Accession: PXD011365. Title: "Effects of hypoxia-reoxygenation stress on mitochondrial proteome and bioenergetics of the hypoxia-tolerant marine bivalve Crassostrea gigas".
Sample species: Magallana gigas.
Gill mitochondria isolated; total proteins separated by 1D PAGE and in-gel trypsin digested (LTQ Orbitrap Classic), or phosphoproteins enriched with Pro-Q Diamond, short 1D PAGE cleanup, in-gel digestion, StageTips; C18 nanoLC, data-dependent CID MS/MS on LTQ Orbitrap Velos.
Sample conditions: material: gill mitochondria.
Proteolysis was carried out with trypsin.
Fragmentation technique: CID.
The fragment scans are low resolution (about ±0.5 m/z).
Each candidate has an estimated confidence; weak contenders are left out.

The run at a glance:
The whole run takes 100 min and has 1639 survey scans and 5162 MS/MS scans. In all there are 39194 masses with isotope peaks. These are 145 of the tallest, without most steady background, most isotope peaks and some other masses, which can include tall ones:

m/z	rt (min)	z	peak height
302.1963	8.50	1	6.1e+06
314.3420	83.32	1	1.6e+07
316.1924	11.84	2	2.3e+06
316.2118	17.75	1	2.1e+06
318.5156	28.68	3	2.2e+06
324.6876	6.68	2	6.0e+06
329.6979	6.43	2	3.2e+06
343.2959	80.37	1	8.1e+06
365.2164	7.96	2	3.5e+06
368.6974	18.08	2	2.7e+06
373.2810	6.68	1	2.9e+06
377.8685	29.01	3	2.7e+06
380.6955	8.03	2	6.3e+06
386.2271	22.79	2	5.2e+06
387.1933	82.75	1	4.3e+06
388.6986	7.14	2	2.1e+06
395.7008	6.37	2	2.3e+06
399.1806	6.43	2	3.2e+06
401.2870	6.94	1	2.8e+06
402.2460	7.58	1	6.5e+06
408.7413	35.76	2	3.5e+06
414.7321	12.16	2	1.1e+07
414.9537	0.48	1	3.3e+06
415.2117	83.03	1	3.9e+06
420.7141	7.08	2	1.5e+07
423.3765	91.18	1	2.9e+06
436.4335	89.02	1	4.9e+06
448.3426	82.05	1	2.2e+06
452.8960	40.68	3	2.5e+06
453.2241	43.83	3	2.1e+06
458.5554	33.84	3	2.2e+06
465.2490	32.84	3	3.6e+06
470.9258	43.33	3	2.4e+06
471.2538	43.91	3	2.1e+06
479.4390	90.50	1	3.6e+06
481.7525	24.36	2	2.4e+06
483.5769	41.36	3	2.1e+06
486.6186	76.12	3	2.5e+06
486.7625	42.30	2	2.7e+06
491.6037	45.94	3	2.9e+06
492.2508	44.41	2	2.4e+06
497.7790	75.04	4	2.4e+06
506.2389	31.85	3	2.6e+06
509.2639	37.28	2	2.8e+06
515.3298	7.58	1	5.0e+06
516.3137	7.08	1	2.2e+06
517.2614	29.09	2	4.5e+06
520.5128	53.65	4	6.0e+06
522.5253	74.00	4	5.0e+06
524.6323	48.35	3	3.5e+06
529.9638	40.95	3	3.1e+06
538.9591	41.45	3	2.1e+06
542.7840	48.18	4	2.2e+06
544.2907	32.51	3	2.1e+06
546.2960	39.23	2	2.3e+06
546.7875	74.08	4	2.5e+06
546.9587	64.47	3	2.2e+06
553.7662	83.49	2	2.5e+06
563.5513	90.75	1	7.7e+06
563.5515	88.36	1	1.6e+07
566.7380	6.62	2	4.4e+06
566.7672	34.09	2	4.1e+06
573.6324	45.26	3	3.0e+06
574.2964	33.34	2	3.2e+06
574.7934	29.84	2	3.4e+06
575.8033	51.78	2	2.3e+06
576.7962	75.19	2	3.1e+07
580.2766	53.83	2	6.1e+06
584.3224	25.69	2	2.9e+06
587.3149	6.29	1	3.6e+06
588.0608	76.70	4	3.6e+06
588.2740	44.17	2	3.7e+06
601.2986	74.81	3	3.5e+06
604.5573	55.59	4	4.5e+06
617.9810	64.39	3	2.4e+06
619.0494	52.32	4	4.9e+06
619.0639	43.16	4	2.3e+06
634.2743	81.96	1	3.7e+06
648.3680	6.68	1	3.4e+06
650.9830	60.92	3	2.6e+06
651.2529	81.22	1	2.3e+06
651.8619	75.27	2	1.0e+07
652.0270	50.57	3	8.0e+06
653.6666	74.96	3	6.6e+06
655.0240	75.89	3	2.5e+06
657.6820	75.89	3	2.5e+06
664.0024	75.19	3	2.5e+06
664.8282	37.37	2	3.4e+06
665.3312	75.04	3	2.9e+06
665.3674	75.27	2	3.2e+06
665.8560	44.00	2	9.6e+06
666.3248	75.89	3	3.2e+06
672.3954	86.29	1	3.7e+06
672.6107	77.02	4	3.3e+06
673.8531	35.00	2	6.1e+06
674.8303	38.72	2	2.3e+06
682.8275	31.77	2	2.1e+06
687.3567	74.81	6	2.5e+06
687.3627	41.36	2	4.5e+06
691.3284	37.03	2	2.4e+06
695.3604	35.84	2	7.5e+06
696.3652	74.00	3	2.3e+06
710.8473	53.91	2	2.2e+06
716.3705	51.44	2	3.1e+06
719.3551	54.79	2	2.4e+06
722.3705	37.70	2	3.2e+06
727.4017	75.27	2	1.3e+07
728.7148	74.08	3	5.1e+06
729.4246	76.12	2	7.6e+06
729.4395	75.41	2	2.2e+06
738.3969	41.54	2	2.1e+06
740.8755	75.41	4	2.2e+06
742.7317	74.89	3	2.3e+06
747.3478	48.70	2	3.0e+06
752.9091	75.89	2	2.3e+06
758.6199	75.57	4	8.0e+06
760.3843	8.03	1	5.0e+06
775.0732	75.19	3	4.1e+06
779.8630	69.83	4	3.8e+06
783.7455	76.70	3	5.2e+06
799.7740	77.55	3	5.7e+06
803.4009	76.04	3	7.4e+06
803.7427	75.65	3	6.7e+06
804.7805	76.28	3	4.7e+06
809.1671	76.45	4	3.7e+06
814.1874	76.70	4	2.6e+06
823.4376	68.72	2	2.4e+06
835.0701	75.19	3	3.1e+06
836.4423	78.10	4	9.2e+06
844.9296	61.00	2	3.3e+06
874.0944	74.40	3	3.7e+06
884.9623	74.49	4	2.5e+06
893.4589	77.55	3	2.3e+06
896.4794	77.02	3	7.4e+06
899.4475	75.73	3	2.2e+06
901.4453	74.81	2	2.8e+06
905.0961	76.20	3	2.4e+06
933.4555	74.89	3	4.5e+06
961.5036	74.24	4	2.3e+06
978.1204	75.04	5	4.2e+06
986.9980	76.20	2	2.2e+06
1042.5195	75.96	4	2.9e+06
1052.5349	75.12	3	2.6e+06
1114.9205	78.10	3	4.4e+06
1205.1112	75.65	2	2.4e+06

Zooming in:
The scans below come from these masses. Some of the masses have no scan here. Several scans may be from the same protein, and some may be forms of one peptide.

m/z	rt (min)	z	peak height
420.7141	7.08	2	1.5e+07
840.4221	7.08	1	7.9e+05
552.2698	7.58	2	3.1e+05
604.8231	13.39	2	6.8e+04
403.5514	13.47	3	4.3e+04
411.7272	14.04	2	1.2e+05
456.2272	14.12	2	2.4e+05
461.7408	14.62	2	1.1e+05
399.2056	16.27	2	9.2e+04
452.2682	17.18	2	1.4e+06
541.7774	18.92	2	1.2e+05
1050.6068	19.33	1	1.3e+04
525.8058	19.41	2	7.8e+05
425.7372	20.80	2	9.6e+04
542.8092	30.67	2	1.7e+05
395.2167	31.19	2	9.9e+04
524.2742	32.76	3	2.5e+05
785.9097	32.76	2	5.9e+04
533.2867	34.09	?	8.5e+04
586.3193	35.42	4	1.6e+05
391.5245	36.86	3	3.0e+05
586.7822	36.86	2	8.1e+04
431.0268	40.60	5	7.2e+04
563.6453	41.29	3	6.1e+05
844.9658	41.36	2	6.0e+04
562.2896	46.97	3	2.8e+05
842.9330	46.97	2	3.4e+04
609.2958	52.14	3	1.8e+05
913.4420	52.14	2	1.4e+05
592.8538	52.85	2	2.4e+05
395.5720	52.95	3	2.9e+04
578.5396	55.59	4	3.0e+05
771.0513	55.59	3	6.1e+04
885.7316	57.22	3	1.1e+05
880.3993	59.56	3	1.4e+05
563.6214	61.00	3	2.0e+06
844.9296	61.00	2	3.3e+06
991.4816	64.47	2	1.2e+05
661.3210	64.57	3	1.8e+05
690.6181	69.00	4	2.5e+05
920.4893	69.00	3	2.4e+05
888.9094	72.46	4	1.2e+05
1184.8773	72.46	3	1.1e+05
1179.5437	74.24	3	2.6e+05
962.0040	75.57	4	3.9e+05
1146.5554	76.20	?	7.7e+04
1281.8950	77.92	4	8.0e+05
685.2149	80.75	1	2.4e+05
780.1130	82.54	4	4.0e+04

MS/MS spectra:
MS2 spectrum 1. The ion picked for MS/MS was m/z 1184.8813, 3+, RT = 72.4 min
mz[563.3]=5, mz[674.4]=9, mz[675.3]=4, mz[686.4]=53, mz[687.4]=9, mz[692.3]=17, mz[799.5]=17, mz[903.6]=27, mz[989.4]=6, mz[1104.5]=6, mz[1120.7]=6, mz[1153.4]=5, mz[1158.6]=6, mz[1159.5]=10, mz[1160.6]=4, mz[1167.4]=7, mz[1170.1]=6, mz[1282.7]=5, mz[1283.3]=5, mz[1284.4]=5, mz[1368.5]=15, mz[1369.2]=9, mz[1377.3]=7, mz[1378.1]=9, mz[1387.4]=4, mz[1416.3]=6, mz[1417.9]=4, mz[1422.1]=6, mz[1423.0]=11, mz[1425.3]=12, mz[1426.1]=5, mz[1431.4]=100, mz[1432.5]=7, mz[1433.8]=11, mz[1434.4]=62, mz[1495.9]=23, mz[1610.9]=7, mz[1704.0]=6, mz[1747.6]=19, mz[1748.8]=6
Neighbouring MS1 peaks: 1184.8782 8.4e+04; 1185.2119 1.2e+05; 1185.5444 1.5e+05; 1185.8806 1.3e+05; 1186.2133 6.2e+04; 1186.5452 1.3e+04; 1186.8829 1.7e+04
What each peak is: 1431.4: y27++; 1434.4: b27++; 686.4: y6+; 903.6: y16++; 1495.9: y28++; 799.5: y7+; 692.3: b6+; 1368.5: b26-H2O++; 1425.3: b27-H2O++; 1159.5: b11+; 687.4: y6+ 13C; 674.4: b6-H2O+; 1167.4: b22-H2O++; 1610.9: b31++; 989.4: b9+; 1422.1: y27-H2O++; 1104.5: y20++; 1704.0: b32++; 1282.7: y24++; 563.3: b5+; 1160.6: b11+ 13C
Ranking:
* TSNFLEPAEGLGEDSTVNM(+15.99)DNNSESVIPQGAWK [strong]
Source protein: NADH:ubiquinone reductase (H(+)-translocating) (Q9T7K4, Magallana gigas)

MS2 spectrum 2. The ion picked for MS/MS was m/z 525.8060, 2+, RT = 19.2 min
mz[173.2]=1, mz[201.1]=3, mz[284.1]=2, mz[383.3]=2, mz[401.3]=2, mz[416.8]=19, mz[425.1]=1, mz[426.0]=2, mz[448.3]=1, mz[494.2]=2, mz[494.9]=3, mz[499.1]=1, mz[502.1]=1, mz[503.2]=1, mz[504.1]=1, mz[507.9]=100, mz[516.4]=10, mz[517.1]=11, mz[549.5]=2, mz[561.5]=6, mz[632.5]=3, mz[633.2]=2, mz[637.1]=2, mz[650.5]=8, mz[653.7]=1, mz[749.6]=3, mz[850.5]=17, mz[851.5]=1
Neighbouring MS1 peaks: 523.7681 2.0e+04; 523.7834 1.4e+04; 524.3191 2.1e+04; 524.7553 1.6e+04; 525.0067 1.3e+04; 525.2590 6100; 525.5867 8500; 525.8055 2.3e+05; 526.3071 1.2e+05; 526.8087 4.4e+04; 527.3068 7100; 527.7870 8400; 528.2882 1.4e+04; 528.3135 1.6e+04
What each peak is: 416.8: y8-H2O++; 850.5: y8+; 517.1: p-H2O++; 650.5: y6+; 201.1: b2+; 632.5: y6-H2O+; 749.6: y7+; 549.5: y5+; 383.3: b4-H2O+; 426.0: y8++; 851.5: y8+ 13C
Ranking:
* VTTVTTTVTK [very strong]
Source protein: SCO-spondin (CGI_10022621, K1RAN3, Magallana gigas)

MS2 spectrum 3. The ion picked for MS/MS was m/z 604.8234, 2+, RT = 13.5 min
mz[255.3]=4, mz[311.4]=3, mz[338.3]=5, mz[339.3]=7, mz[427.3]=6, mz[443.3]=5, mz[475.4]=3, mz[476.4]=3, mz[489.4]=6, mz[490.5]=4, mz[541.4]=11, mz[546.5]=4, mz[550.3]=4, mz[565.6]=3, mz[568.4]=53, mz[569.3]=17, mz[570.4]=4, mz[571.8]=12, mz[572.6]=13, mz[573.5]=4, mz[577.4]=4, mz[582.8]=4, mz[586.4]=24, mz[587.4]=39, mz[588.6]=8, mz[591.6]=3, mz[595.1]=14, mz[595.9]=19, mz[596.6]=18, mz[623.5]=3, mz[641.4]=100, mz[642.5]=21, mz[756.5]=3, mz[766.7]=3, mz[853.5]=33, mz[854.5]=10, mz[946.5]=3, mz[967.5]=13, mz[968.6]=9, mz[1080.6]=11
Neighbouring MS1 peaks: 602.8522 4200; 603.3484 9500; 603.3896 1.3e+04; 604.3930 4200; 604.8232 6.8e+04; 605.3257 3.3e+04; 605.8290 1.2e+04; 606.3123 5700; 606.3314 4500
What each peak is: 641.4: y6+; 568.4: b5+; 853.5: y8+; 642.5: y6+ 13C; 595.9: p-H2O++; 569.3: b5+ 13C; 967.5: y9+; 1080.6: y10+; 854.5: y8+ 13C; 968.6: y9+ 13C; 339.3: b3-NH3+; 427.3: y8++; 489.4: b9++; 338.3: b3-H2O+; 443.3: y4+; 550.3: b5-H2O+; 623.5: y6-H2O+; 756.5: y7+
Ranking:
* KLNPDPTPNGR [very strong]
Source protein: SCO-spondin (CGI_10022621, K1RAN3, Magallana gigas)

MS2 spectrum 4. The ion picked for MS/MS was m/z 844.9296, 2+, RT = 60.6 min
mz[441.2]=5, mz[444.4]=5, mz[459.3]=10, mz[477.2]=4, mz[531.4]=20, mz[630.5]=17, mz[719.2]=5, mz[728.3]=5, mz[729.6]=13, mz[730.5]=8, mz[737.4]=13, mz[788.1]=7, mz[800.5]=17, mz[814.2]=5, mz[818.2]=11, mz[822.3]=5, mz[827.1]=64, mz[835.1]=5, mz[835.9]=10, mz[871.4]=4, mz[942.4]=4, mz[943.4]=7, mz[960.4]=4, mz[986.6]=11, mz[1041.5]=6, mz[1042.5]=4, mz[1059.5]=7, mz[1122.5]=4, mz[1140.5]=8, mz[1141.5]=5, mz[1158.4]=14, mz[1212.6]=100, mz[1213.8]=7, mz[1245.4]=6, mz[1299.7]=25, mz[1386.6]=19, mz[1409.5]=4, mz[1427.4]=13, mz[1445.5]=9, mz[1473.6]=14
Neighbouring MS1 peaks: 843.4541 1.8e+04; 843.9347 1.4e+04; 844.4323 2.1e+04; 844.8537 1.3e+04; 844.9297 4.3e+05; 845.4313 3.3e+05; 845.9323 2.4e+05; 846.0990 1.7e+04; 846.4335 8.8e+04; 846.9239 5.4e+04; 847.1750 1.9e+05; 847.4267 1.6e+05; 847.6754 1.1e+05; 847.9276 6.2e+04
What each peak is: 1212.6: y11+; 1299.7: y12+; 531.4: y5+; 1386.6: y13+; 800.5: y8+; 630.5: y6+; 1473.6: y14+; 1158.4: b11+; 729.6: y7+; 737.4: y14++; 986.6: y9+; 835.9: p-H2O++; 459.3: b5-H2O+; 1445.5: b14+; 1140.5: b11-H2O+; 1059.5: b10+; 788.1: y15++; 1213.8: y11+ 13C; 943.4: b9-NH3+; 1041.5: b10-H2O+; 1245.4: b12+; 444.4: y4+; 728.3: y14-H2O++; 477.2: b5+; 871.4: b8-H2O+; 960.4: b9+; 942.4: b9-H2O+
Ranking:
* NTSSSPEWAVVSSLPK [very strong]
Source protein: Cytochrome c oxidase subunit 1 (COX1, A0A0G2R554, Magallana gigas)

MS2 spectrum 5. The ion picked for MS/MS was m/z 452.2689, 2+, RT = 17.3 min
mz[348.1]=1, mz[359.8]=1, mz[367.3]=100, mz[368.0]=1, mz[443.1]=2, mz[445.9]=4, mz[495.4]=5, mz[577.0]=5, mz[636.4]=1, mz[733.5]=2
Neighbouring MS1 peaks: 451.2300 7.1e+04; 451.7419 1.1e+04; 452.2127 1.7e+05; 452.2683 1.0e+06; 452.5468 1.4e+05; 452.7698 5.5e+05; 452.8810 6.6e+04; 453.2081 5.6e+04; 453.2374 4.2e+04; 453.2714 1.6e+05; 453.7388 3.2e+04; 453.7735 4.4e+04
What each peak is: none
Ranking: no confident match

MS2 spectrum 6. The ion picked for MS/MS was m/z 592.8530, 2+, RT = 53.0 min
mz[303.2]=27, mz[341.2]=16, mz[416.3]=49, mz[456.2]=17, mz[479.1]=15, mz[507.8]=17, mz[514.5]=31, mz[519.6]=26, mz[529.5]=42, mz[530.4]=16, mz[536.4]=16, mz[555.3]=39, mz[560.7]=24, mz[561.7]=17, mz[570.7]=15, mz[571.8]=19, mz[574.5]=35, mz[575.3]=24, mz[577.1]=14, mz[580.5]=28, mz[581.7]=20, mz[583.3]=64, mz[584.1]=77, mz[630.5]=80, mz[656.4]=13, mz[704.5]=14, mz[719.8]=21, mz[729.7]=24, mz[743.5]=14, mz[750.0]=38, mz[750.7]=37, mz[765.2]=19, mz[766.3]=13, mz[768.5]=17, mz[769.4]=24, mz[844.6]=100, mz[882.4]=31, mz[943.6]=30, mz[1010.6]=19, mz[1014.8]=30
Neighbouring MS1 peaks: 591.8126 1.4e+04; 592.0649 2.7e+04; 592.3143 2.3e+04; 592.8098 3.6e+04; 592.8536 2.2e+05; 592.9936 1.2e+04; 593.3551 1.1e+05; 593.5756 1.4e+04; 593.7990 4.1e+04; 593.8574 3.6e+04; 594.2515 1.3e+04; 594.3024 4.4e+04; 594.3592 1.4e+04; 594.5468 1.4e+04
What each peak is: 844.6: y7+; 630.5: y5+; 584.1: p-H2O++; 416.3: y3+; 529.5: y4+; 555.3: b6+; 882.4: b9+; 1014.8: y9+; 943.6: y8+; 303.2: y2+; 769.4: b8+; 729.7: y6+; 1010.6: b10+; 456.2: b5+; 507.8: y9++; 341.2: b4+; 530.4: y4+ 13C; 656.4: b7+
Ranking:
* VAAVDVTLLQR [very strong]
Source protein: SCO-spondin (CGI_10022621, K1RAN3, Magallana gigas)

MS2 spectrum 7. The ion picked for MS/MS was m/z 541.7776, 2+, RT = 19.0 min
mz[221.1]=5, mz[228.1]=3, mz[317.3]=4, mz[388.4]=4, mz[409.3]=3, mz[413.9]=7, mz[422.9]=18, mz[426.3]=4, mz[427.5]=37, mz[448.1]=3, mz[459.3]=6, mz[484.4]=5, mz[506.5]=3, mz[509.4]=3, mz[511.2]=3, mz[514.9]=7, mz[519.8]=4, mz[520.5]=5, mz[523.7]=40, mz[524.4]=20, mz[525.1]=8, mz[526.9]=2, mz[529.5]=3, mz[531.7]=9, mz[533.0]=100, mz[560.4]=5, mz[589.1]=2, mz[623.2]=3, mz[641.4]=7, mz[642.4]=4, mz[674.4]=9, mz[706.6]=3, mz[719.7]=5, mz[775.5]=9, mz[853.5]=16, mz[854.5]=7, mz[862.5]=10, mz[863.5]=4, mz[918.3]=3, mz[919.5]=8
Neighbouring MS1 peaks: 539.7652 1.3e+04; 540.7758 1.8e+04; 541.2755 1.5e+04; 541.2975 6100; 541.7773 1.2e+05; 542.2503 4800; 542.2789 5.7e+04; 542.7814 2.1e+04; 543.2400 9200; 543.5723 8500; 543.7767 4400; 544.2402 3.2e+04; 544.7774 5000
What each peak is: 533.0: p-H2O++; 422.9: y9-H2O++; 862.5: y9+; 674.4: y7+; 775.5: y8+; 459.3: y5+; 221.1: b2+; 560.4: y6+; 863.5: y9+ 13C; 317.3: y3+; 409.3: b4+
Ranking:
* YGSTNTAAGLK [very strong]
Source protein: Collagen alpha-3(VI) chain (A0A8W8KTL2, Magallana gigas)

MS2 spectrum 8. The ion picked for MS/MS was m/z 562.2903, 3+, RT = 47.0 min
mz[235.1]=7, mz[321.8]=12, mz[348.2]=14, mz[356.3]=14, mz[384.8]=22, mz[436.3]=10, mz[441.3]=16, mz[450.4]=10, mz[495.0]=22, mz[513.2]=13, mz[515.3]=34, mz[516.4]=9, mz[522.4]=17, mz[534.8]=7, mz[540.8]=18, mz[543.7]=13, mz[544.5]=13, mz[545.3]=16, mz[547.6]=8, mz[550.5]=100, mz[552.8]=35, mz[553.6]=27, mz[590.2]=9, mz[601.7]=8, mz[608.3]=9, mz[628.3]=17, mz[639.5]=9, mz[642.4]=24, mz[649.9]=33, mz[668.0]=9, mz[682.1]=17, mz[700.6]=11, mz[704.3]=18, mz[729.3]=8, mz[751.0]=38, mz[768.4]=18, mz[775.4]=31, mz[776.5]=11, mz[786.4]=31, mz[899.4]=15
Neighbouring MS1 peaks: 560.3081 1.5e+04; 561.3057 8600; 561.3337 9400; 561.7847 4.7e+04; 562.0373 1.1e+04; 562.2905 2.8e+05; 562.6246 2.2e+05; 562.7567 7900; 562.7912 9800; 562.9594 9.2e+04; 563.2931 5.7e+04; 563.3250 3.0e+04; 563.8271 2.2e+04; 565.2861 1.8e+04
What each peak is: 786.4: y8+ or b7+; 642.4: y6+; 384.8: y8-H2O++ or b7-H2O++; 768.4: b7-H2O+ or y8-H2O+; 522.4: b10++; 441.3: b8-H2O++ or y9-H2O++; 545.3: y5+; 899.4: b8+ or y9+; 513.2: b10-H2O++; 321.8: y6++; 450.4: y9++ or b8++; 668.0: b13-H2O++; 729.3: y7+
Ranking:
* GTLHVYDIGSPPDSVK [strong]
Source protein: Cilia- and flagella-associated protein 43 (A0A8W8INT8, Magallana gigas)

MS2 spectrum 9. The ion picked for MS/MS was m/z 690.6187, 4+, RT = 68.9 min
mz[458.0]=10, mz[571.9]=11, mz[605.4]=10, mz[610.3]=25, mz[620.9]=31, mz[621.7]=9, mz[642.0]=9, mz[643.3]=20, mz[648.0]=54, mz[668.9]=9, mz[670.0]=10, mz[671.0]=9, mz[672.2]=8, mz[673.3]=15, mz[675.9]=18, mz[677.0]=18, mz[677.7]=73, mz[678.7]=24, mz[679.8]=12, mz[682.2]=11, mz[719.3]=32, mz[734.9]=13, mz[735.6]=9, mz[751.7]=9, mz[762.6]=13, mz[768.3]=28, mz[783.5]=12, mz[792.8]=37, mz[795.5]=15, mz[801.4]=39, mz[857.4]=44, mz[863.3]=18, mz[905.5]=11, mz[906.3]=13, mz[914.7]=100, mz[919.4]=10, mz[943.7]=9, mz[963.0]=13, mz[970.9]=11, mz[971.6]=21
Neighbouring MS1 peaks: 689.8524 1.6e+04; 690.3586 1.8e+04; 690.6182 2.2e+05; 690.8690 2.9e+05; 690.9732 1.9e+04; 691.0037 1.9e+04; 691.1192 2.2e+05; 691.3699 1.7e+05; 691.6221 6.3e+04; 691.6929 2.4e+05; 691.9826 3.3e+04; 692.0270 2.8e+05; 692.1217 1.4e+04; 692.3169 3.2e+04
What each peak is: 914.7: y16++; 677.7: y12++; 648.0: y17+++; 857.4: y15++; 801.4: y7+; 792.8: y14++; 719.3: y19+++; 620.9: y11++; 768.3: y20+++; 863.3: y23+++; 673.3: y6+; 734.9: y13++; 783.5: y7-H2O+ or y14-H2O++; 970.9: y17++ or b18-H2O++; 605.4: b6+
Ranking:
* ATSVVFTLLDEDNNPIQTQTKPVTK [very strong]
Source protein: SCO-spondin (CGI_10022621, K1RAN3, Magallana gigas)

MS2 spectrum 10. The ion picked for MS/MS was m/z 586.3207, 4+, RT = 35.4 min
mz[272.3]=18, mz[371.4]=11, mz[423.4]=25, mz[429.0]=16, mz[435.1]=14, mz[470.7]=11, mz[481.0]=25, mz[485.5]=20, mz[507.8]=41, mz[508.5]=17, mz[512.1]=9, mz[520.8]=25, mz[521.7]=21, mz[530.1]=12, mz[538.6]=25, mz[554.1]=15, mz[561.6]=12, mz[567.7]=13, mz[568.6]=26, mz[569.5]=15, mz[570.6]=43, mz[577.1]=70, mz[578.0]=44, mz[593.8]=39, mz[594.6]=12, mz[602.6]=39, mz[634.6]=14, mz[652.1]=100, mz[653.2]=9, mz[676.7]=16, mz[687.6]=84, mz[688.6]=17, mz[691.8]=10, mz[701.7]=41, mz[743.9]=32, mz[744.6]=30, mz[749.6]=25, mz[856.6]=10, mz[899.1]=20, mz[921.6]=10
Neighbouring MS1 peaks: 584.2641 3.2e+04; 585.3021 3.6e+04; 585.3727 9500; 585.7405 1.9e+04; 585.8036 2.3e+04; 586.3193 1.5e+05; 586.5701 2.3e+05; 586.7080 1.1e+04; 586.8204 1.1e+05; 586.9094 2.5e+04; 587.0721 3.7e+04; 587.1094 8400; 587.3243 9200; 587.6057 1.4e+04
What each peak is: 652.1: b12++; 687.6: b13++; 744.6: y6+; 520.8: y9++; 423.4: y11+++; 538.6: b10++; 485.5: y8++; 634.6: y11++; 691.8: y12++; 856.6: b16++
Ranking:
* ADSIYQLGINRAAQPLSQLQR [strong]
Source protein: Mitotic checkpoint serine/threonine-protein kinase BUB1 (A0A8W8IZH3, Magallana gigas)

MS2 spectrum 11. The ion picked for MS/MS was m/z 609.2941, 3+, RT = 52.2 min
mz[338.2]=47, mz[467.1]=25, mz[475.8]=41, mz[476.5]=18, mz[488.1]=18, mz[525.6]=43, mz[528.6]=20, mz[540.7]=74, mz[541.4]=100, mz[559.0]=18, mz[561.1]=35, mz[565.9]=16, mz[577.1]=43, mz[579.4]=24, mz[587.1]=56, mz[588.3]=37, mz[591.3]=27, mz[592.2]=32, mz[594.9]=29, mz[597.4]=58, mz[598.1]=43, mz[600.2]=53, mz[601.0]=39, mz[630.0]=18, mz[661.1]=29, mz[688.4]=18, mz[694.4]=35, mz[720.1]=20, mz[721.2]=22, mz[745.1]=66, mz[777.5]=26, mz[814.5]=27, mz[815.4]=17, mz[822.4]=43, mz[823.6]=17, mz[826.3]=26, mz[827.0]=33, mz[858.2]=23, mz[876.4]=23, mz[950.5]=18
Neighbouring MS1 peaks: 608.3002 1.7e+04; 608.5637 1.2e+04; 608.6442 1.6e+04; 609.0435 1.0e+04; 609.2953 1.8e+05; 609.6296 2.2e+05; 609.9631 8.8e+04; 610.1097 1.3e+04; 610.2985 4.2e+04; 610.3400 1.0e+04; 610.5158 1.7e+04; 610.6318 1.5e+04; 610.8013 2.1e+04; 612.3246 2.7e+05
What each peak is: 745.1: b13++; 338.2: y2+; 525.6: y8++; 822.4: y6+; 475.8: y7++; 561.1: y9++; 694.4: y5+; 661.1: y11++; 777.5: b7+; 826.3: b14++; 579.4: y4+; 876.4: b8+; 688.4: b12++ or b6-H2O+; 950.5: y7+; 823.6: y6+ 13C
Ranking:
* EFNDVTAVQQDQLYR [very strong]
Source protein: Cilia- and flagella-associated protein 43 (A0A8W8INT8, Magallana gigas)

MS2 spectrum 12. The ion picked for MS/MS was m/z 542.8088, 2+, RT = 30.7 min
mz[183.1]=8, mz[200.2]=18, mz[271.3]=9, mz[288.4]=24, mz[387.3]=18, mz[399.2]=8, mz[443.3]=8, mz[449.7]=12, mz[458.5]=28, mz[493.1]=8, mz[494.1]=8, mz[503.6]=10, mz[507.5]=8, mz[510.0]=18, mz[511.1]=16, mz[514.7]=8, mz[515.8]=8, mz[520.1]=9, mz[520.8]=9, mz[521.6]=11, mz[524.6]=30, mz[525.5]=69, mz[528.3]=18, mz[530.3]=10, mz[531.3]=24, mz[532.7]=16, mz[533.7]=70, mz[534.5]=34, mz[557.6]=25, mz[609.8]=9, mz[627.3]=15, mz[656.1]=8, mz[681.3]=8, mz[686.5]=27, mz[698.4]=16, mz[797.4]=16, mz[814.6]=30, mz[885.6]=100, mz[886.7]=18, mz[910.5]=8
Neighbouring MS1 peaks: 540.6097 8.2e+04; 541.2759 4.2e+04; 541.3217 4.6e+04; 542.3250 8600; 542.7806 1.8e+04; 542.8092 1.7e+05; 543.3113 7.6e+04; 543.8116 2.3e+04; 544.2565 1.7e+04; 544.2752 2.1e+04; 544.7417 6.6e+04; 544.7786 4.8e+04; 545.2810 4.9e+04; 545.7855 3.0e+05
What each peak is: 885.6: y8+; 533.7: p-H2O++; 814.6: y7+; 458.5: y4+; 686.5: y6+; 557.6: y5+; 288.4: y2+; 528.3: b5+; 387.3: y3+; 200.2: b2+; 886.7: y8+ 13C; 797.4: b8+; 698.4: b7+; 627.3: b6+; 271.3: b3+ or y2-NH3+; 910.5: b9+; 183.1: b2-NH3+; 507.5: y9++; 399.2: b4+; 681.3: b7-NH3+; 443.3: y8++
Ranking:
* AQAQEVAVLR [very strong]
Source protein: Cilia- and flagella-associated protein 43 (A0A8W8INT8, Magallana gigas)

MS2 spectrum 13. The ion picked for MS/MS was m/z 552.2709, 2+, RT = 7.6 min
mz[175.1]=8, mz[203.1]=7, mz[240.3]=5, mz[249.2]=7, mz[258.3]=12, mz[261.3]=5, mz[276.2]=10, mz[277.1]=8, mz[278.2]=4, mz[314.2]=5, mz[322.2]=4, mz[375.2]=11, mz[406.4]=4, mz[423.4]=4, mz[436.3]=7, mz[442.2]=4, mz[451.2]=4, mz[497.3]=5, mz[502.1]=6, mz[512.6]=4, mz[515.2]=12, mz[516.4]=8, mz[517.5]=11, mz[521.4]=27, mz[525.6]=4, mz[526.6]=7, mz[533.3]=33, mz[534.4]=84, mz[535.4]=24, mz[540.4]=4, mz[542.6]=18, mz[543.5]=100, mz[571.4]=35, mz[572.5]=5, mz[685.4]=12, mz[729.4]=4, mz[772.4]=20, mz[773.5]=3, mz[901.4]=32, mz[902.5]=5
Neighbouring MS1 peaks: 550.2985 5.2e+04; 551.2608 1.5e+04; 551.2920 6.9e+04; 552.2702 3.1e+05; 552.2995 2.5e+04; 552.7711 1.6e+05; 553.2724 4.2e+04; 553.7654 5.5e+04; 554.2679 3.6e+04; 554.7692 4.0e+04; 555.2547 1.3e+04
What each peak is: 543.5: p-H2O++; 571.4: y5+; 533.3: b5+; 901.4: y8+; 772.4: y7+; 515.2: b5-H2O+; 685.4: y6+; 375.2: y3+; 175.1: a2+; 203.1: b2+; 902.5: y8+ 13C; 314.2: b3-H2O+; 261.3: y2+; 572.5: y5+ 13C; 729.4: b7+; 442.2: y8-H2O++; 451.2: y8++; 773.5: y7+ 13C
Ranking:
* TTESNPVNNK [very strong]
Source protein: SCO-spondin (CGI_10022621, K1RAN3, Magallana gigas)

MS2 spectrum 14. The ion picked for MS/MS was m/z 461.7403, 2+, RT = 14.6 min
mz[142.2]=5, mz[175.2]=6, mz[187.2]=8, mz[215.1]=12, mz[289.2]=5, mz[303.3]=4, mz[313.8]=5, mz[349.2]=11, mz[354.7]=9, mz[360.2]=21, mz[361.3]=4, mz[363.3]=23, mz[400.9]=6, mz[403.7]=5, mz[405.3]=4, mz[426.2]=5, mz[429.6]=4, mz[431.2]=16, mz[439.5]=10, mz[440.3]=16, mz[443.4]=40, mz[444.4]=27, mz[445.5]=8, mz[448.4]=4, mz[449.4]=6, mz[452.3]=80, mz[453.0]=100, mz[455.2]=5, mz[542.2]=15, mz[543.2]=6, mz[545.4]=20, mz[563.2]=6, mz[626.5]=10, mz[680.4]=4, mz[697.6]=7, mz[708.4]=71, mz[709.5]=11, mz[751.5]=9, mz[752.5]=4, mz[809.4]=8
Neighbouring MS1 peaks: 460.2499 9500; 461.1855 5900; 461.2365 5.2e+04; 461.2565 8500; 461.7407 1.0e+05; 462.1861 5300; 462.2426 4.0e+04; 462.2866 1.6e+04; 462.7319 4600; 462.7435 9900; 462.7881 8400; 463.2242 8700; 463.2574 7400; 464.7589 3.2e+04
What each peak is: 453.0: p-H2O++; 708.4: y6+; 360.2: y3+ or b3-H2O+; 545.4: y5+; 431.2: y4+; 215.1: b2+; 709.5: y6+ 13C; 354.7: y6++; 809.4: y7+; 187.2: a2+; 175.2: y1+; 563.2: b5+; 303.3: y2+; 405.3: y7++
Ranking:
* ITYNAGQR [very strong]
Source protein: Collagen alpha-3(VI) chain (A0A8W8KTL2, Magallana gigas)

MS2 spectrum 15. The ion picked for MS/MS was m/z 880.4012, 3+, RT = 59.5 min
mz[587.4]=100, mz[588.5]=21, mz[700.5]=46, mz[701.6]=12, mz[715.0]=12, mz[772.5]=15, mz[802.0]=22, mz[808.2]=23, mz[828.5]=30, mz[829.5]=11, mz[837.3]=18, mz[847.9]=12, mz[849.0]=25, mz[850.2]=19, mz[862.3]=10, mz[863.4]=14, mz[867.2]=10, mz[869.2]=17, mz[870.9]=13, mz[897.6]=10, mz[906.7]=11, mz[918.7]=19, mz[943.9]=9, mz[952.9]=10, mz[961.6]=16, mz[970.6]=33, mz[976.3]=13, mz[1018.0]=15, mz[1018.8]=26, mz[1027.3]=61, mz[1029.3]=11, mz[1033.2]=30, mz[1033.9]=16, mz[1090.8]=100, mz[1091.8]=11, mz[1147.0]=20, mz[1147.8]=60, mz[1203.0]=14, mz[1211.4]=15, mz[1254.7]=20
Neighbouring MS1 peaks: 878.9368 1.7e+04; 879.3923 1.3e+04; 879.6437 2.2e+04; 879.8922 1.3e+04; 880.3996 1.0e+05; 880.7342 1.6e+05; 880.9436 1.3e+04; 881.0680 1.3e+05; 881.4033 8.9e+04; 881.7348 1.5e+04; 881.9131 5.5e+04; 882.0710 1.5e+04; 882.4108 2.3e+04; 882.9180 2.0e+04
What each peak is: 587.4: y5+; 1090.8: y18++; 1027.3: b17++; 700.5: y6+; 970.6: b16++; 1033.2: y17++; 828.5: y7+; 588.5: y5+ 13C; 1147.0: y19++; 1254.7: y21++; 918.7: y15++; 837.3: y14++; 961.6: b16-H2O++; 1211.4: y20++ or b10+; 772.5: y13++; 1018.0: b17-H2O++; 976.3: y16++; 715.0: y12++; 701.6: y6+ 13C; 829.5: y7+ 13C; 906.7: b15++; 897.6: b15-H2O++
Ranking:
* MSQLDNDYEDDKDELQLPEVSR [very strong]
Source protein: Prominin-1-A (A0A8W8IY87, Magallana gigas)

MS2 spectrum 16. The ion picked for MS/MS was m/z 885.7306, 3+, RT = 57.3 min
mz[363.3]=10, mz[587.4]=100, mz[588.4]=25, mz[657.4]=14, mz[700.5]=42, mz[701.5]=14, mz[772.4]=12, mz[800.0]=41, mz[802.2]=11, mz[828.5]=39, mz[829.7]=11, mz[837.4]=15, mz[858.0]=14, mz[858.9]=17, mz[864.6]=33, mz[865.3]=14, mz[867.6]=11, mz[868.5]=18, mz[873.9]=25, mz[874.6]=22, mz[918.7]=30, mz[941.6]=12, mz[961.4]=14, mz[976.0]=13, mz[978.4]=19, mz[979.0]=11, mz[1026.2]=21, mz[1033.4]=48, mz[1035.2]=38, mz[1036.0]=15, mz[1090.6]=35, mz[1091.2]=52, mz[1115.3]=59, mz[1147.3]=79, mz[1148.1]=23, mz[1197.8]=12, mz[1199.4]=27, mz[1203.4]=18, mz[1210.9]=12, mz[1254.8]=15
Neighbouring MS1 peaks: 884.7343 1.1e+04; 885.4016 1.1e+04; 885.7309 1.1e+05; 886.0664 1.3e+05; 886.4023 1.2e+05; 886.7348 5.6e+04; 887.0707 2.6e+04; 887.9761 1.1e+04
Against scan 15, the neutral mass is about 15.99 Da heavier. Recurring here: that scan's y7+, y13++, y15++, y16++, y17++, y18++, y19++ and y21++. Moved by the same mass, divided by the ion's charge: scan 15's b16++ to 978.4, b17++ to 1035.2.
What each peak is: 587.4: y5+; 1147.3: y19++; 1033.4: y17++; 700.5: y6+; 828.5: y7+; 1035.2: b17++; 1090.6: y18++; 918.7: y15++; 1199.4: a10+; 588.4: y5+ 13C; 1026.2: b17-H2O++; 978.4: b16++; 1254.8: y21++; 858.0: b14++; 657.4: y11++; 701.5: y6+ 13C; 976.0: y16++; 941.6: y8+; 1197.8: b20++; 772.4: y13++; 829.7: y7+ 13C; 363.3: b3+
Ranking:
* M(+15.99)SQLDNDYEDDKDELQLPEVSR [very strong]
Source protein: Prominin-1-A (A0A8W8IY87, Magallana gigas)

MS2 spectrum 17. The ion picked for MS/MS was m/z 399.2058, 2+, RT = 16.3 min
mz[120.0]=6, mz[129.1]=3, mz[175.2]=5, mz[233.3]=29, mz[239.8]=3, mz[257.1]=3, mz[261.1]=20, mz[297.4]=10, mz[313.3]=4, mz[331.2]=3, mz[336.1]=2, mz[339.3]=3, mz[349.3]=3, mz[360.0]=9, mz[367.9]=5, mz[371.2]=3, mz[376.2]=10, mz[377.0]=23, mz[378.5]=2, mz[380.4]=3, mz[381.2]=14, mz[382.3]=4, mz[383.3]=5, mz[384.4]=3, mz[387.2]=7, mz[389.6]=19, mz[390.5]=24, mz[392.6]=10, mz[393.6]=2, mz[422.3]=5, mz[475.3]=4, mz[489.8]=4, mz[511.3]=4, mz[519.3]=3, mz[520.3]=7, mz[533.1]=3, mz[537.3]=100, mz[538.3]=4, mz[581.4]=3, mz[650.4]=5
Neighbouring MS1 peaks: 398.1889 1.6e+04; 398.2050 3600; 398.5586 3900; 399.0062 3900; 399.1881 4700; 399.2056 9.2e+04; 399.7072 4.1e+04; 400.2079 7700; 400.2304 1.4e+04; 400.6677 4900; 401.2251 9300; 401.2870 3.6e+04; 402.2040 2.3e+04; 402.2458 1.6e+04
What each peak is: none
Ranking: not identified

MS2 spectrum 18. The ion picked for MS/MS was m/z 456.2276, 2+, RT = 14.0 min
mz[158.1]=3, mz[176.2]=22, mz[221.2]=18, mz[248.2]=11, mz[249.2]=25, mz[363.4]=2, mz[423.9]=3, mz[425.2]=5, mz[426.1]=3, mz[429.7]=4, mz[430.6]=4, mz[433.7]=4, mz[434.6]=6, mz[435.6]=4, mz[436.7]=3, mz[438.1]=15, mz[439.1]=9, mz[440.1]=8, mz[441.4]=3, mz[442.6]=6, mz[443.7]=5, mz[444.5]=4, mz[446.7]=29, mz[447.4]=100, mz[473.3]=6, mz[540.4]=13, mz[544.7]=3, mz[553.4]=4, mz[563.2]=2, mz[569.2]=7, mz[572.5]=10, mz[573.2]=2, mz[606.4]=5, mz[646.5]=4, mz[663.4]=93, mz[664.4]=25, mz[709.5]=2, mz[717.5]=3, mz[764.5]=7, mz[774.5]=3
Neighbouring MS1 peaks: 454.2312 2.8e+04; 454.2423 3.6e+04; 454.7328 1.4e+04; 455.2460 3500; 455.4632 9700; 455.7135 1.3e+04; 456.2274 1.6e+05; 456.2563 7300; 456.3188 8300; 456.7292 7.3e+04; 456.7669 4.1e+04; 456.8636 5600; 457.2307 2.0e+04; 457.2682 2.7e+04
What each peak is: 447.4: p-H2O++; 663.4: y7+; 249.2: b2+; 664.4: b7+; 221.2: a2+; 248.2: y2+; 764.5: y8+; 606.4: y6+
Ranking:
* FTGGSVDTK [very strong]
Source protein: protein-tyrosine-phosphatase (A0A8W8J8U3, Magallana gigas)

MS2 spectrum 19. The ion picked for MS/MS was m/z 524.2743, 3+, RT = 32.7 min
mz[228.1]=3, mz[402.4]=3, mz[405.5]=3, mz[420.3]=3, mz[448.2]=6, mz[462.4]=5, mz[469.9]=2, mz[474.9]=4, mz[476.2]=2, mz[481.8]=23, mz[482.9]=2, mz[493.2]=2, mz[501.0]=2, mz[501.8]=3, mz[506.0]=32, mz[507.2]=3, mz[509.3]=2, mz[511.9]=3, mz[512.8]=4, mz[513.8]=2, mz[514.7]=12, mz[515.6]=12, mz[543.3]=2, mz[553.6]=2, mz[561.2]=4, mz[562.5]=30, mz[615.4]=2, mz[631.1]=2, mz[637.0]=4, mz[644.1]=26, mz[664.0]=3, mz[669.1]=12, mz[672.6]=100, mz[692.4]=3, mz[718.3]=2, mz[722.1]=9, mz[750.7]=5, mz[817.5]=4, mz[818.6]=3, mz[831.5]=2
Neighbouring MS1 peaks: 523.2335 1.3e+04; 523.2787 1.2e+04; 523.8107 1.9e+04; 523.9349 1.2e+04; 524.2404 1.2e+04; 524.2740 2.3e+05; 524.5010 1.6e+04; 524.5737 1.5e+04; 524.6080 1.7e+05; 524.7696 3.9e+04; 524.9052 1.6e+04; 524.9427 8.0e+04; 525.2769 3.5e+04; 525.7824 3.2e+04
What each peak is: 672.6: y12++; 506.0: y9++; 562.5: y10++; 644.1: y11++; 481.8: y13+++; 722.1: y13++; 448.2: b5+; 462.4: y8++; 561.2: b6+; 228.1: b3+; 405.5: y7++; 402.4: y3+; 543.3: b6-H2O+; 615.4: y5+
Ranking:
* AGVGYLSNGHNVVQR [very strong]
Source protein: NADH:ubiquinone reductase (H(+)-translocating) (Q9T7K4, Magallana gigas)

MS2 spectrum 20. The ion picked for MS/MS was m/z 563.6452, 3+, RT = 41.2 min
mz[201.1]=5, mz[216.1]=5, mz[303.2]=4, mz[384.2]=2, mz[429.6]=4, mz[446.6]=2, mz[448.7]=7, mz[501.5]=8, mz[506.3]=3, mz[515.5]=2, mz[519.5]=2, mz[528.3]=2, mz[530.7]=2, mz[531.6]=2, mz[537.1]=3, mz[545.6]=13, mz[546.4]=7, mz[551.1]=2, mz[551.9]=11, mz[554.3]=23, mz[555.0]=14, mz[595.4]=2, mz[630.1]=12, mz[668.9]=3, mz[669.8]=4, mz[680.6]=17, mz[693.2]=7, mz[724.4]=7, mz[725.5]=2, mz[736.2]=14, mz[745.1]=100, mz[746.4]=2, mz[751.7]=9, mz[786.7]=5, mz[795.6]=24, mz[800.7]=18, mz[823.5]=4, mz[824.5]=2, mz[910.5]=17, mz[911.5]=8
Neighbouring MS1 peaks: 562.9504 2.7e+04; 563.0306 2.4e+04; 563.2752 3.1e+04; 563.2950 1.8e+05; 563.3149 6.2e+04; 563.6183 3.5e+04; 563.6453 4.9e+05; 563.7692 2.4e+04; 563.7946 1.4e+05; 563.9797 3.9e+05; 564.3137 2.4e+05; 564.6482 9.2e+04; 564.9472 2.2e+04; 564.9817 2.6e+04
What each peak is: 745.1: y15++; 795.6: y16++; 680.6: y14++; 736.2: y15-H2O++; 630.1: y13++; 201.1: b2+
Ranking:
* VTETPVTATFGGVPGKK [strong]
Source protein: SCO-spondin (CGI_10022621, K1RAN3, Magallana gigas)

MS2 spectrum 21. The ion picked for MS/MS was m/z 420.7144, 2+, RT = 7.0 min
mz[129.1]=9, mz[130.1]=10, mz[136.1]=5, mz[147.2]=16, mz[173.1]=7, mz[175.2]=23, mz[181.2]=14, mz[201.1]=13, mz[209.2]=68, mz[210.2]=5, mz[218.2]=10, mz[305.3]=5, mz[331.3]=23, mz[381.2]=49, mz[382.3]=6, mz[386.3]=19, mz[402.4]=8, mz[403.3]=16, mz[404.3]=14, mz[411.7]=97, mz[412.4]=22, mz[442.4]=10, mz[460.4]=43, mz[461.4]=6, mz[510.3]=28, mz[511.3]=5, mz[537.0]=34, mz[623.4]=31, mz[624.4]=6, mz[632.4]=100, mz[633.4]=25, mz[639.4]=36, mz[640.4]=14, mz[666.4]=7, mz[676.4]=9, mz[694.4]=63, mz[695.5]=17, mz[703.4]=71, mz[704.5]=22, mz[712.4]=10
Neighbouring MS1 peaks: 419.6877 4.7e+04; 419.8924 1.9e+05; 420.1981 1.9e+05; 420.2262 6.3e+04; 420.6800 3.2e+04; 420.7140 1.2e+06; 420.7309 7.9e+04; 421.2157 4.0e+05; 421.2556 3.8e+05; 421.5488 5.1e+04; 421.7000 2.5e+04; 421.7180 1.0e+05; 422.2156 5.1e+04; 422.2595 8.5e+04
What each peak is: 632.4: y6+; 411.7: p-H2O++; 703.4: y7+; 209.2: b2+; 694.4: b7+; 381.2: b4+; 460.4: y4+; 623.4: b6+; 510.3: b5+; 633.4: y6+ 13C; 331.3: y3+; 704.5: y7+ 13C; 695.5: b7+ 13C; 147.2: y1+; 181.2: a2+; 201.1: y2-NH3+; 130.1: y1-NH3+; 218.2: y2+; 442.4: y4-H2O+; 129.1: y1-H2O+; 676.4: b7-H2O+; 666.4: a7+; 382.3: b4+ 13C; 461.4: y4+ 13C; 624.4: b6+ 13C; 511.3: b5+ 13C
Ranking:
* HAGDELAK [very strong]
Source protein: Cytochrome c oxidase subunit 1 (COX1, A0A0G2R554, Magallana gigas)

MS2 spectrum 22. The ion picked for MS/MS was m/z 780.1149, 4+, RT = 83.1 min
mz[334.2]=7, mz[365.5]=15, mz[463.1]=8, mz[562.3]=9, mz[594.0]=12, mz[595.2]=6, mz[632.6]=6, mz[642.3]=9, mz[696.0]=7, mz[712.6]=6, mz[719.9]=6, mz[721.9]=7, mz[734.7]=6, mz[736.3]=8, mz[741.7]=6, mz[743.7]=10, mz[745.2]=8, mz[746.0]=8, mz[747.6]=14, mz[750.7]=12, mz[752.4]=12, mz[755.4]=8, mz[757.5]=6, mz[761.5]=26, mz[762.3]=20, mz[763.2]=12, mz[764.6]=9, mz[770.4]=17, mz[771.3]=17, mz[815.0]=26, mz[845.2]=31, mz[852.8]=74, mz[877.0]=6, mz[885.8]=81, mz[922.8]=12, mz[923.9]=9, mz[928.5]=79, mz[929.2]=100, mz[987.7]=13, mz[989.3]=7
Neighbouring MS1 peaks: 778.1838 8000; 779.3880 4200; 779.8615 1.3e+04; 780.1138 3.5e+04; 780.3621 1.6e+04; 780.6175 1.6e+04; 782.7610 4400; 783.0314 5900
What each peak is: none
Ranking: none found

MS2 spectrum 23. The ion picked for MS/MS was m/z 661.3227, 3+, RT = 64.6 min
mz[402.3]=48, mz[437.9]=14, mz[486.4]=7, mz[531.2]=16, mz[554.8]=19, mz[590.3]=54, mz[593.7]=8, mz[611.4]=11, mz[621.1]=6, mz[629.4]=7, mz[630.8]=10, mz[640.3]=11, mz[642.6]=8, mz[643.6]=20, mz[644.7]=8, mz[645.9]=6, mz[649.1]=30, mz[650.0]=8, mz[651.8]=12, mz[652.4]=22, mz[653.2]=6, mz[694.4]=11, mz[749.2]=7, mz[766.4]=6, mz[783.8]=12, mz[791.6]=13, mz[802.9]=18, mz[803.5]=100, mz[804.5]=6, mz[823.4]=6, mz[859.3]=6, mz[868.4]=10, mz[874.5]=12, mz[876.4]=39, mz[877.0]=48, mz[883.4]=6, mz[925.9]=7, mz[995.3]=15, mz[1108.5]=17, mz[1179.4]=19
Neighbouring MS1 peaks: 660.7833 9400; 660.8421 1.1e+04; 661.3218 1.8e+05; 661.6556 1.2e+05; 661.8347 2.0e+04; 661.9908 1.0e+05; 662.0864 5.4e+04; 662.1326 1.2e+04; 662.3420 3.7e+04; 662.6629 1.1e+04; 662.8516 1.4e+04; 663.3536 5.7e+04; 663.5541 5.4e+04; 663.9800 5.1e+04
What each peak is: 803.5: y7+; 590.3: b12++; 402.3: y7++; 649.1: b6+; 1179.4: b12+; 554.8: b11++; 1108.5: b11+; 995.3: b10+; 437.9: y8++; 874.5: y8+; 650.0: b6+ 13C; 486.4: b5+; 749.2: y14++; 823.4: a8+; 804.5: y7+ 13C
Ranking:
* AGDIEYDSSGLAPLNNFAK [strong]
Source protein: Prominin-1-A (A0A8W8IY87, Magallana gigas)

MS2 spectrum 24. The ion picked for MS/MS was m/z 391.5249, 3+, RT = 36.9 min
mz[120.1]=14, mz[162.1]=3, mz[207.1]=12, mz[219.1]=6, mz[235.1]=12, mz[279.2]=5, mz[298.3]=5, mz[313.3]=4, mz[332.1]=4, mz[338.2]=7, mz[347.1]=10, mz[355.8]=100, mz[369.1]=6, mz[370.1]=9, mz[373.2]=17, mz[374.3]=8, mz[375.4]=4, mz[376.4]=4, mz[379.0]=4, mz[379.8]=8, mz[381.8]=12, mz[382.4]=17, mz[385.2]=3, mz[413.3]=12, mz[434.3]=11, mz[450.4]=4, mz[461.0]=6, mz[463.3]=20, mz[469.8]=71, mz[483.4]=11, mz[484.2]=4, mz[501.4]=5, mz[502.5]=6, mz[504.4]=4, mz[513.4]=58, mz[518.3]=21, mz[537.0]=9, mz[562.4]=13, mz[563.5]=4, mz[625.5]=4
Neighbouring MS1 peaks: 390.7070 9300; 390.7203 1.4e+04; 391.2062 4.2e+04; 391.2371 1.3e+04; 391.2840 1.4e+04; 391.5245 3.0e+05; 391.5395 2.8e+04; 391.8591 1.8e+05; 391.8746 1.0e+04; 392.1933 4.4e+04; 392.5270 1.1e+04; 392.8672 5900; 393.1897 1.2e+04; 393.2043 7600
What each peak is: 355.8: y5++; 469.8: y7++; 513.4: y8++; 463.3: b4+; 120.1: Imm-F; 207.1: a2+; 235.1: b2+; 413.3: y6++; 338.2: y2+; 298.3: y4++
Ranking:
* FSIDDKEYR [very strong]
Source protein: Collagen alpha-3(VI) chain (A0A8W8KTL2, Magallana gigas)

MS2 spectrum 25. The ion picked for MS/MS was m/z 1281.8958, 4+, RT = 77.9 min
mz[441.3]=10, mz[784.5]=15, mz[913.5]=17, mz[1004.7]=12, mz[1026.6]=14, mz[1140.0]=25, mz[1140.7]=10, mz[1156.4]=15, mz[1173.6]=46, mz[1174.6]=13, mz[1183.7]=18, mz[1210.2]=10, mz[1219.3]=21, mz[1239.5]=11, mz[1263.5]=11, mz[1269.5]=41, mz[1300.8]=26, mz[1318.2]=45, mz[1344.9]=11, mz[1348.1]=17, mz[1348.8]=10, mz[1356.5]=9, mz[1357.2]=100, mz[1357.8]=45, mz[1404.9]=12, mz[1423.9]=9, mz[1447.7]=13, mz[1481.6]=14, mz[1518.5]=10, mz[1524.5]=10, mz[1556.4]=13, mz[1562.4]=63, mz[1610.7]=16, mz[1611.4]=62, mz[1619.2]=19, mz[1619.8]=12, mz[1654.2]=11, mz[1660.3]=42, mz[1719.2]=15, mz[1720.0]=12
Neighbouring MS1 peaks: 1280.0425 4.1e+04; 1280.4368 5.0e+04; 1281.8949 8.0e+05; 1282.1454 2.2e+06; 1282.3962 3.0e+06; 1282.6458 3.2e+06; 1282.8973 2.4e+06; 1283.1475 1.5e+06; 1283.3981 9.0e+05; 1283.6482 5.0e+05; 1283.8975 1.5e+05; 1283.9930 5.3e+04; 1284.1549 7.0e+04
What each peak is: none
Ranking: no peptide assigned

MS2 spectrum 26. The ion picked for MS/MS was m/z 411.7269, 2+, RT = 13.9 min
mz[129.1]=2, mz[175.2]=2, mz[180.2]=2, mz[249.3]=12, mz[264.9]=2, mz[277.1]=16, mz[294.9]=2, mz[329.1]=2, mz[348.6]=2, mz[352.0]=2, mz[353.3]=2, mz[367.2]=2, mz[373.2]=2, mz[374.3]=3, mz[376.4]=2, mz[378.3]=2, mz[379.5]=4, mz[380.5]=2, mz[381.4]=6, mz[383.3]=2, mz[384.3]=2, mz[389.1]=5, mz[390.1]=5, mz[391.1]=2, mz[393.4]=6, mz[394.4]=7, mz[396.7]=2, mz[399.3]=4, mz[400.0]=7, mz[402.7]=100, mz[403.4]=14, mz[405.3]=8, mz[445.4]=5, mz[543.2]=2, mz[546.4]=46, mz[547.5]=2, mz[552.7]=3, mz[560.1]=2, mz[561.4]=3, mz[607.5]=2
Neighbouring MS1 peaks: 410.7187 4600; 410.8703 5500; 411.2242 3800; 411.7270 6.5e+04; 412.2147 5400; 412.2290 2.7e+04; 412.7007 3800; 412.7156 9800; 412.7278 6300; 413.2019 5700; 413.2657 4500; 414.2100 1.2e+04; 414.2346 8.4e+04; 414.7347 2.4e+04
What each peak is: 402.7: p-H2O++; 546.4: y5+; 277.1: b2+; 249.3: a2+; 445.4: y4+; 374.3: y3+; 378.3: b3+; 175.2: y1+; 547.5: y5+ 13C
Ranking:
* YLTAAQR [very weak]
Source protein: Cilia- and flagella-associated protein 43 (A0A8W8INT8, Magallana gigas), if the peptide is right

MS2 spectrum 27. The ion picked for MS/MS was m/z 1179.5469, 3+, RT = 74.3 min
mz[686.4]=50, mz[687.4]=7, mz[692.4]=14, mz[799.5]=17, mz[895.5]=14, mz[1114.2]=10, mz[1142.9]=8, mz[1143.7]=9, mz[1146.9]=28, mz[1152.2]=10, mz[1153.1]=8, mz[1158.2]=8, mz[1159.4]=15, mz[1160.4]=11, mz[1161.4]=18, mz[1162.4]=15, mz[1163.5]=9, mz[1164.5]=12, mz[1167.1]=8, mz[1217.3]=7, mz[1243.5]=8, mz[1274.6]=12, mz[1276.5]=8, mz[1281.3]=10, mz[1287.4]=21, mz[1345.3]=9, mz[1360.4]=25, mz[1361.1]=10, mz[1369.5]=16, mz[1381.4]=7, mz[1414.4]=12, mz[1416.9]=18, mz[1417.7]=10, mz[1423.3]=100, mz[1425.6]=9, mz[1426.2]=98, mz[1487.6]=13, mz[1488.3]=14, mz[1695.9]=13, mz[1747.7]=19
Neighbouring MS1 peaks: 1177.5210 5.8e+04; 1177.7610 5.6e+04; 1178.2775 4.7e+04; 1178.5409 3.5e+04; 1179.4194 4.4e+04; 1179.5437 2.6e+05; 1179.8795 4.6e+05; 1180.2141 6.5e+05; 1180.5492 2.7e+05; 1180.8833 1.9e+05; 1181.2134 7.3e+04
Compared with scan 1, the neutral mass is about 16.00 Da lighter. Recurring here: scan 1's b6+, y6+ and y7+. Shifted by that mass, divided by the ion's charge: that scan's b27++ to 1426.2, b32++ to 1695.9, y16++ to 895.5, y24++ to 1274.6, y27++ to 1423.3.
What each peak is: 1423.3: y27++; 1426.2: b27++; 686.4: y6+; 1747.7: b17+; 1161.4: y21++; 799.5: y7+; 1369.5: b26++; 1159.4: b11+ or b22-H2O++; 692.4: b6+; 895.5: y16++; 1487.6: y28++; 1695.9: b32++; 1274.6: y24++; 1152.2: y21-H2O++; 1276.5: b24++; 687.4: y6+ 13C
Ranking:
* TSNFLEPAEGLGEDSTVNMDNNSESVIPQGAWK [strong]
Source protein: NADH:ubiquinone reductase (H(+)-translocating) (Q9T7K4, Magallana gigas)

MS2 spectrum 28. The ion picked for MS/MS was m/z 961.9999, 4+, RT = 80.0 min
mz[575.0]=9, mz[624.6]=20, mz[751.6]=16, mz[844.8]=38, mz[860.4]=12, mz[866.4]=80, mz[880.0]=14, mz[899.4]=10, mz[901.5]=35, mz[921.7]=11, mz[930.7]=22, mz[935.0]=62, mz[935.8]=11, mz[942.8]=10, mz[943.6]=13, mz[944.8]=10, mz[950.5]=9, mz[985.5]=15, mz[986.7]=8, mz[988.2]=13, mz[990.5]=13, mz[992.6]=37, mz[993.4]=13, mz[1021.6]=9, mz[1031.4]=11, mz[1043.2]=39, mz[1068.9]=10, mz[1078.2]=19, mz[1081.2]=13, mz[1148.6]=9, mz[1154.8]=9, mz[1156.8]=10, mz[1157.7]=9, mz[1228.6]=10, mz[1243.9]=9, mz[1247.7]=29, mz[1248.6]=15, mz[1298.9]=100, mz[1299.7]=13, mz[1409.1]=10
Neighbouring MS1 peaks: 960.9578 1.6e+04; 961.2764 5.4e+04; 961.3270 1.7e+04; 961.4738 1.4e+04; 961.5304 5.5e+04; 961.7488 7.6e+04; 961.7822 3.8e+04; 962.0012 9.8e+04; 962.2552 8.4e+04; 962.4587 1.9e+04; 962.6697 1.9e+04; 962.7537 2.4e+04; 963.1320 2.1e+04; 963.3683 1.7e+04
What each peak is: none
Ranking: not identified

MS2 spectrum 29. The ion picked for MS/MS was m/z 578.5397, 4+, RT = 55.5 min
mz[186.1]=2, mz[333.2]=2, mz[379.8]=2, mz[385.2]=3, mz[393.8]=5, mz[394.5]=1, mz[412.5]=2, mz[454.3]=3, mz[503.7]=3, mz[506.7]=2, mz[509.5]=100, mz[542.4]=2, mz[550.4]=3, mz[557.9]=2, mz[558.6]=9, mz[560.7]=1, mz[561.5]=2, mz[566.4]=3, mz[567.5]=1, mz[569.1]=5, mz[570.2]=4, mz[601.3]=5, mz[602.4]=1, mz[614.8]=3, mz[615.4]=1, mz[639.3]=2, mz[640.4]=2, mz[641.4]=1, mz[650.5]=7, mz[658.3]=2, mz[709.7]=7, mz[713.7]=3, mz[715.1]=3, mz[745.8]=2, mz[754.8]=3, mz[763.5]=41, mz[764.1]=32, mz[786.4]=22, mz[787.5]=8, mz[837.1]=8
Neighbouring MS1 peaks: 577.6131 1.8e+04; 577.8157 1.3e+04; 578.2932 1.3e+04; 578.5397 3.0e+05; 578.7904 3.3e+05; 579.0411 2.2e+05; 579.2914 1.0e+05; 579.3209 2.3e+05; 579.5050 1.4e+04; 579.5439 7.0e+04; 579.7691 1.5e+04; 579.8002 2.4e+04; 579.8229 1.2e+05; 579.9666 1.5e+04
What each peak is: 509.5: y14+++; 763.5: y14++; 786.4: b7+; 558.6: y15+++; 837.1: y15++; 787.5: b7+ 13C; 650.5: y12++; 393.8: b7++; 715.1: y13++; 454.3: y5-NH3+; 550.4: y10++; 614.8: y11++; 639.3: b6+; 542.4: b10++
Ranking:
* GKPNELFPEAEFESHQLPGGK [strong]
Source protein: Cilia- and flagella-associated protein 43 (A0A8W8INT8, Magallana gigas)

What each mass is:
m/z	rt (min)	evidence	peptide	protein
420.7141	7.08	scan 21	HAGDELAK	COX1
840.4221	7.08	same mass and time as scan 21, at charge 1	HAGDELAK	COX1
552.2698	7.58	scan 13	TTESNPVNNK	SCO-spondin (K1RAN3)
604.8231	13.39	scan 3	KLNPDPTPNGR	SCO-spondin (K1RAN3)
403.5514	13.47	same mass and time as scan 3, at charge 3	KLNPDPTPNGR	SCO-spondin (K1RAN3)
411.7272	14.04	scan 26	YLTAAQR (only a guess)	Cilia- and flagella-associated protein 43 (A0A8W8INT8), if the peptide is right
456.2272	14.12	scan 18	FTGGSVDTK	protein-tyrosine-phosphatase (A0A8W8J8U3)
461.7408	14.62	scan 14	ITYNAGQR	Collagen alpha-3(VI) chain (A0A8W8KTL2)
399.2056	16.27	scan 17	unknown	-
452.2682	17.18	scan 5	unknown	-
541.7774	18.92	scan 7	YGSTNTAAGLK	Collagen alpha-3(VI) chain (A0A8W8KTL2)
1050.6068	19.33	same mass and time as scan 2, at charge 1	VTTVTTTVTK	SCO-spondin (K1RAN3)
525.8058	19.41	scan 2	VTTVTTTVTK	SCO-spondin (K1RAN3)
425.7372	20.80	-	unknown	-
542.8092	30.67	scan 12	AQAQEVAVLR	Cilia- and flagella-associated protein 43 (A0A8W8INT8)
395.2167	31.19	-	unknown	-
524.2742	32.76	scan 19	AGVGYLSNGHNVVQR	NADH:ubiquinone reductase (H(+)-translocating) (Q9T7K4)
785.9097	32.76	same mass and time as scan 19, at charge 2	AGVGYLSNGHNVVQR	NADH:ubiquinone reductase (H(+)-translocating) (Q9T7K4)
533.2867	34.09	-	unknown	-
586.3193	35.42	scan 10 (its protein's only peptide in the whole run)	ADSIYQLGINRAAQPLSQLQR	Mitotic checkpoint serine/threonine-protein kinase BUB1 (A0A8W8IZH3) (rests on one peptide)
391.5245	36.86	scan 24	FSIDDKEYR	Collagen alpha-3(VI) chain (A0A8W8KTL2)
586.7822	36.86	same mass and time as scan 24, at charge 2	FSIDDKEYR	Collagen alpha-3(VI) chain (A0A8W8KTL2)
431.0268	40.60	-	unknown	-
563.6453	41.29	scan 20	VTETPVTATFGGVPGKK	SCO-spondin (K1RAN3)
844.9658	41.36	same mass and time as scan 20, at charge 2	VTETPVTATFGGVPGKK	SCO-spondin (K1RAN3)
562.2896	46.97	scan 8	GTLHVYDIGSPPDSVK	Cilia- and flagella-associated protein 43 (A0A8W8INT8)
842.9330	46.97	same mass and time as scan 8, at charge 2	GTLHVYDIGSPPDSVK	Cilia- and flagella-associated protein 43 (A0A8W8INT8)
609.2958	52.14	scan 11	EFNDVTAVQQDQLYR	Cilia- and flagella-associated protein 43 (A0A8W8INT8)
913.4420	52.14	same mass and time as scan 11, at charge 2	EFNDVTAVQQDQLYR	Cilia- and flagella-associated protein 43 (A0A8W8INT8)
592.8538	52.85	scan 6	VAAVDVTLLQR	SCO-spondin (K1RAN3)
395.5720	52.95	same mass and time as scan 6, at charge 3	VAAVDVTLLQR	SCO-spondin (K1RAN3)
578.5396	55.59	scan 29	GKPNELFPEAEFESHQLPGGK	Cilia- and flagella-associated protein 43 (A0A8W8INT8)
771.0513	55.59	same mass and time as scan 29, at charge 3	GKPNELFPEAEFESHQLPGGK	Cilia- and flagella-associated protein 43 (A0A8W8INT8)
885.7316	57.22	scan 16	M(+15.99)SQLDNDYEDDKDELQLPEVSR	Prominin-1-A (A0A8W8IY87)
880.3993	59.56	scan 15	MSQLDNDYEDDKDELQLPEVSR	Prominin-1-A (A0A8W8IY87)
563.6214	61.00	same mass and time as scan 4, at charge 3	NTSSSPEWAVVSSLPK	COX1
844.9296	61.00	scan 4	NTSSSPEWAVVSSLPK	COX1
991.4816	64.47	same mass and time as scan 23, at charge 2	AGDIEYDSSGLAPLNNFAK	Prominin-1-A (A0A8W8IY87)
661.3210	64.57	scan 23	AGDIEYDSSGLAPLNNFAK	Prominin-1-A (A0A8W8IY87)
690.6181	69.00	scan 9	ATSVVFTLLDEDNNPIQTQTKPVTK	SCO-spondin (K1RAN3)
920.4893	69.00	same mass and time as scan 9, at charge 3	ATSVVFTLLDEDNNPIQTQTKPVTK	SCO-spondin (K1RAN3)
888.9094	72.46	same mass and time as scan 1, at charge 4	TSNFLEPAEGLGEDSTVNM(+15.99)DNNSESVIPQGAWK	NADH:ubiquinone reductase (H(+)-translocating) (Q9T7K4)
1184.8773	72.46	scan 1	TSNFLEPAEGLGEDSTVNM(+15.99)DNNSESVIPQGAWK	NADH:ubiquinone reductase (H(+)-translocating) (Q9T7K4)
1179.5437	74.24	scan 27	TSNFLEPAEGLGEDSTVNMDNNSESVIPQGAWK	NADH:ubiquinone reductase (H(+)-translocating) (Q9T7K4)
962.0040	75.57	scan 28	unknown	-
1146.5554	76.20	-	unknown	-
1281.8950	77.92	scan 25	unknown	-
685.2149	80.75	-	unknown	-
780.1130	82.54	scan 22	unknown	-

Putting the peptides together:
- Scans 1, 19 and 27: 2 peptides of NADH:ubiquinone reductase (H(+)-translocating) (Q9T7K4, Magallana gigas). These scans cover residues 498-545 of its 565 residues.
- Scans 2, 3, 6, 9, 13 and 20: 6 peptides of SCO-spondin (CGI_10022621, K1RAN3, Magallana gigas). These scans cover residues 348-358, 476-486, 614-665 and 2218-2227 of its 3008 residues.
- Scans 4 and 21: 2 peptides of Cytochrome c oxidase subunit 1 (COX1, A0A0G2R554, Magallana gigas). These scans cover residues 510-533 of its 538 residues.
- Scans 7, 14 and 24: 3 peptides of Collagen alpha-3(VI) chain (A0A8W8KTL2, Magallana gigas). These scans cover residues 2278-2286, 6068-6075 and 6965-6975 of its 7318 residues.
- Scans 8, 11, 12 and 29: 4 peptides of Cilia- and flagella-associated protein 43 (A0A8W8INT8, Magallana gigas). These scans cover residues 380-395, 681-701, 1374-1388 and 1725-1734 of its 1753 residues. Scan 26 may belong here too.
- Scans 15, 16 and 23: 2 peptides of Prominin-1-A (A0A8W8IY87, Magallana gigas). These scans cover residues 60-78 and 838-859 of its 890 residues.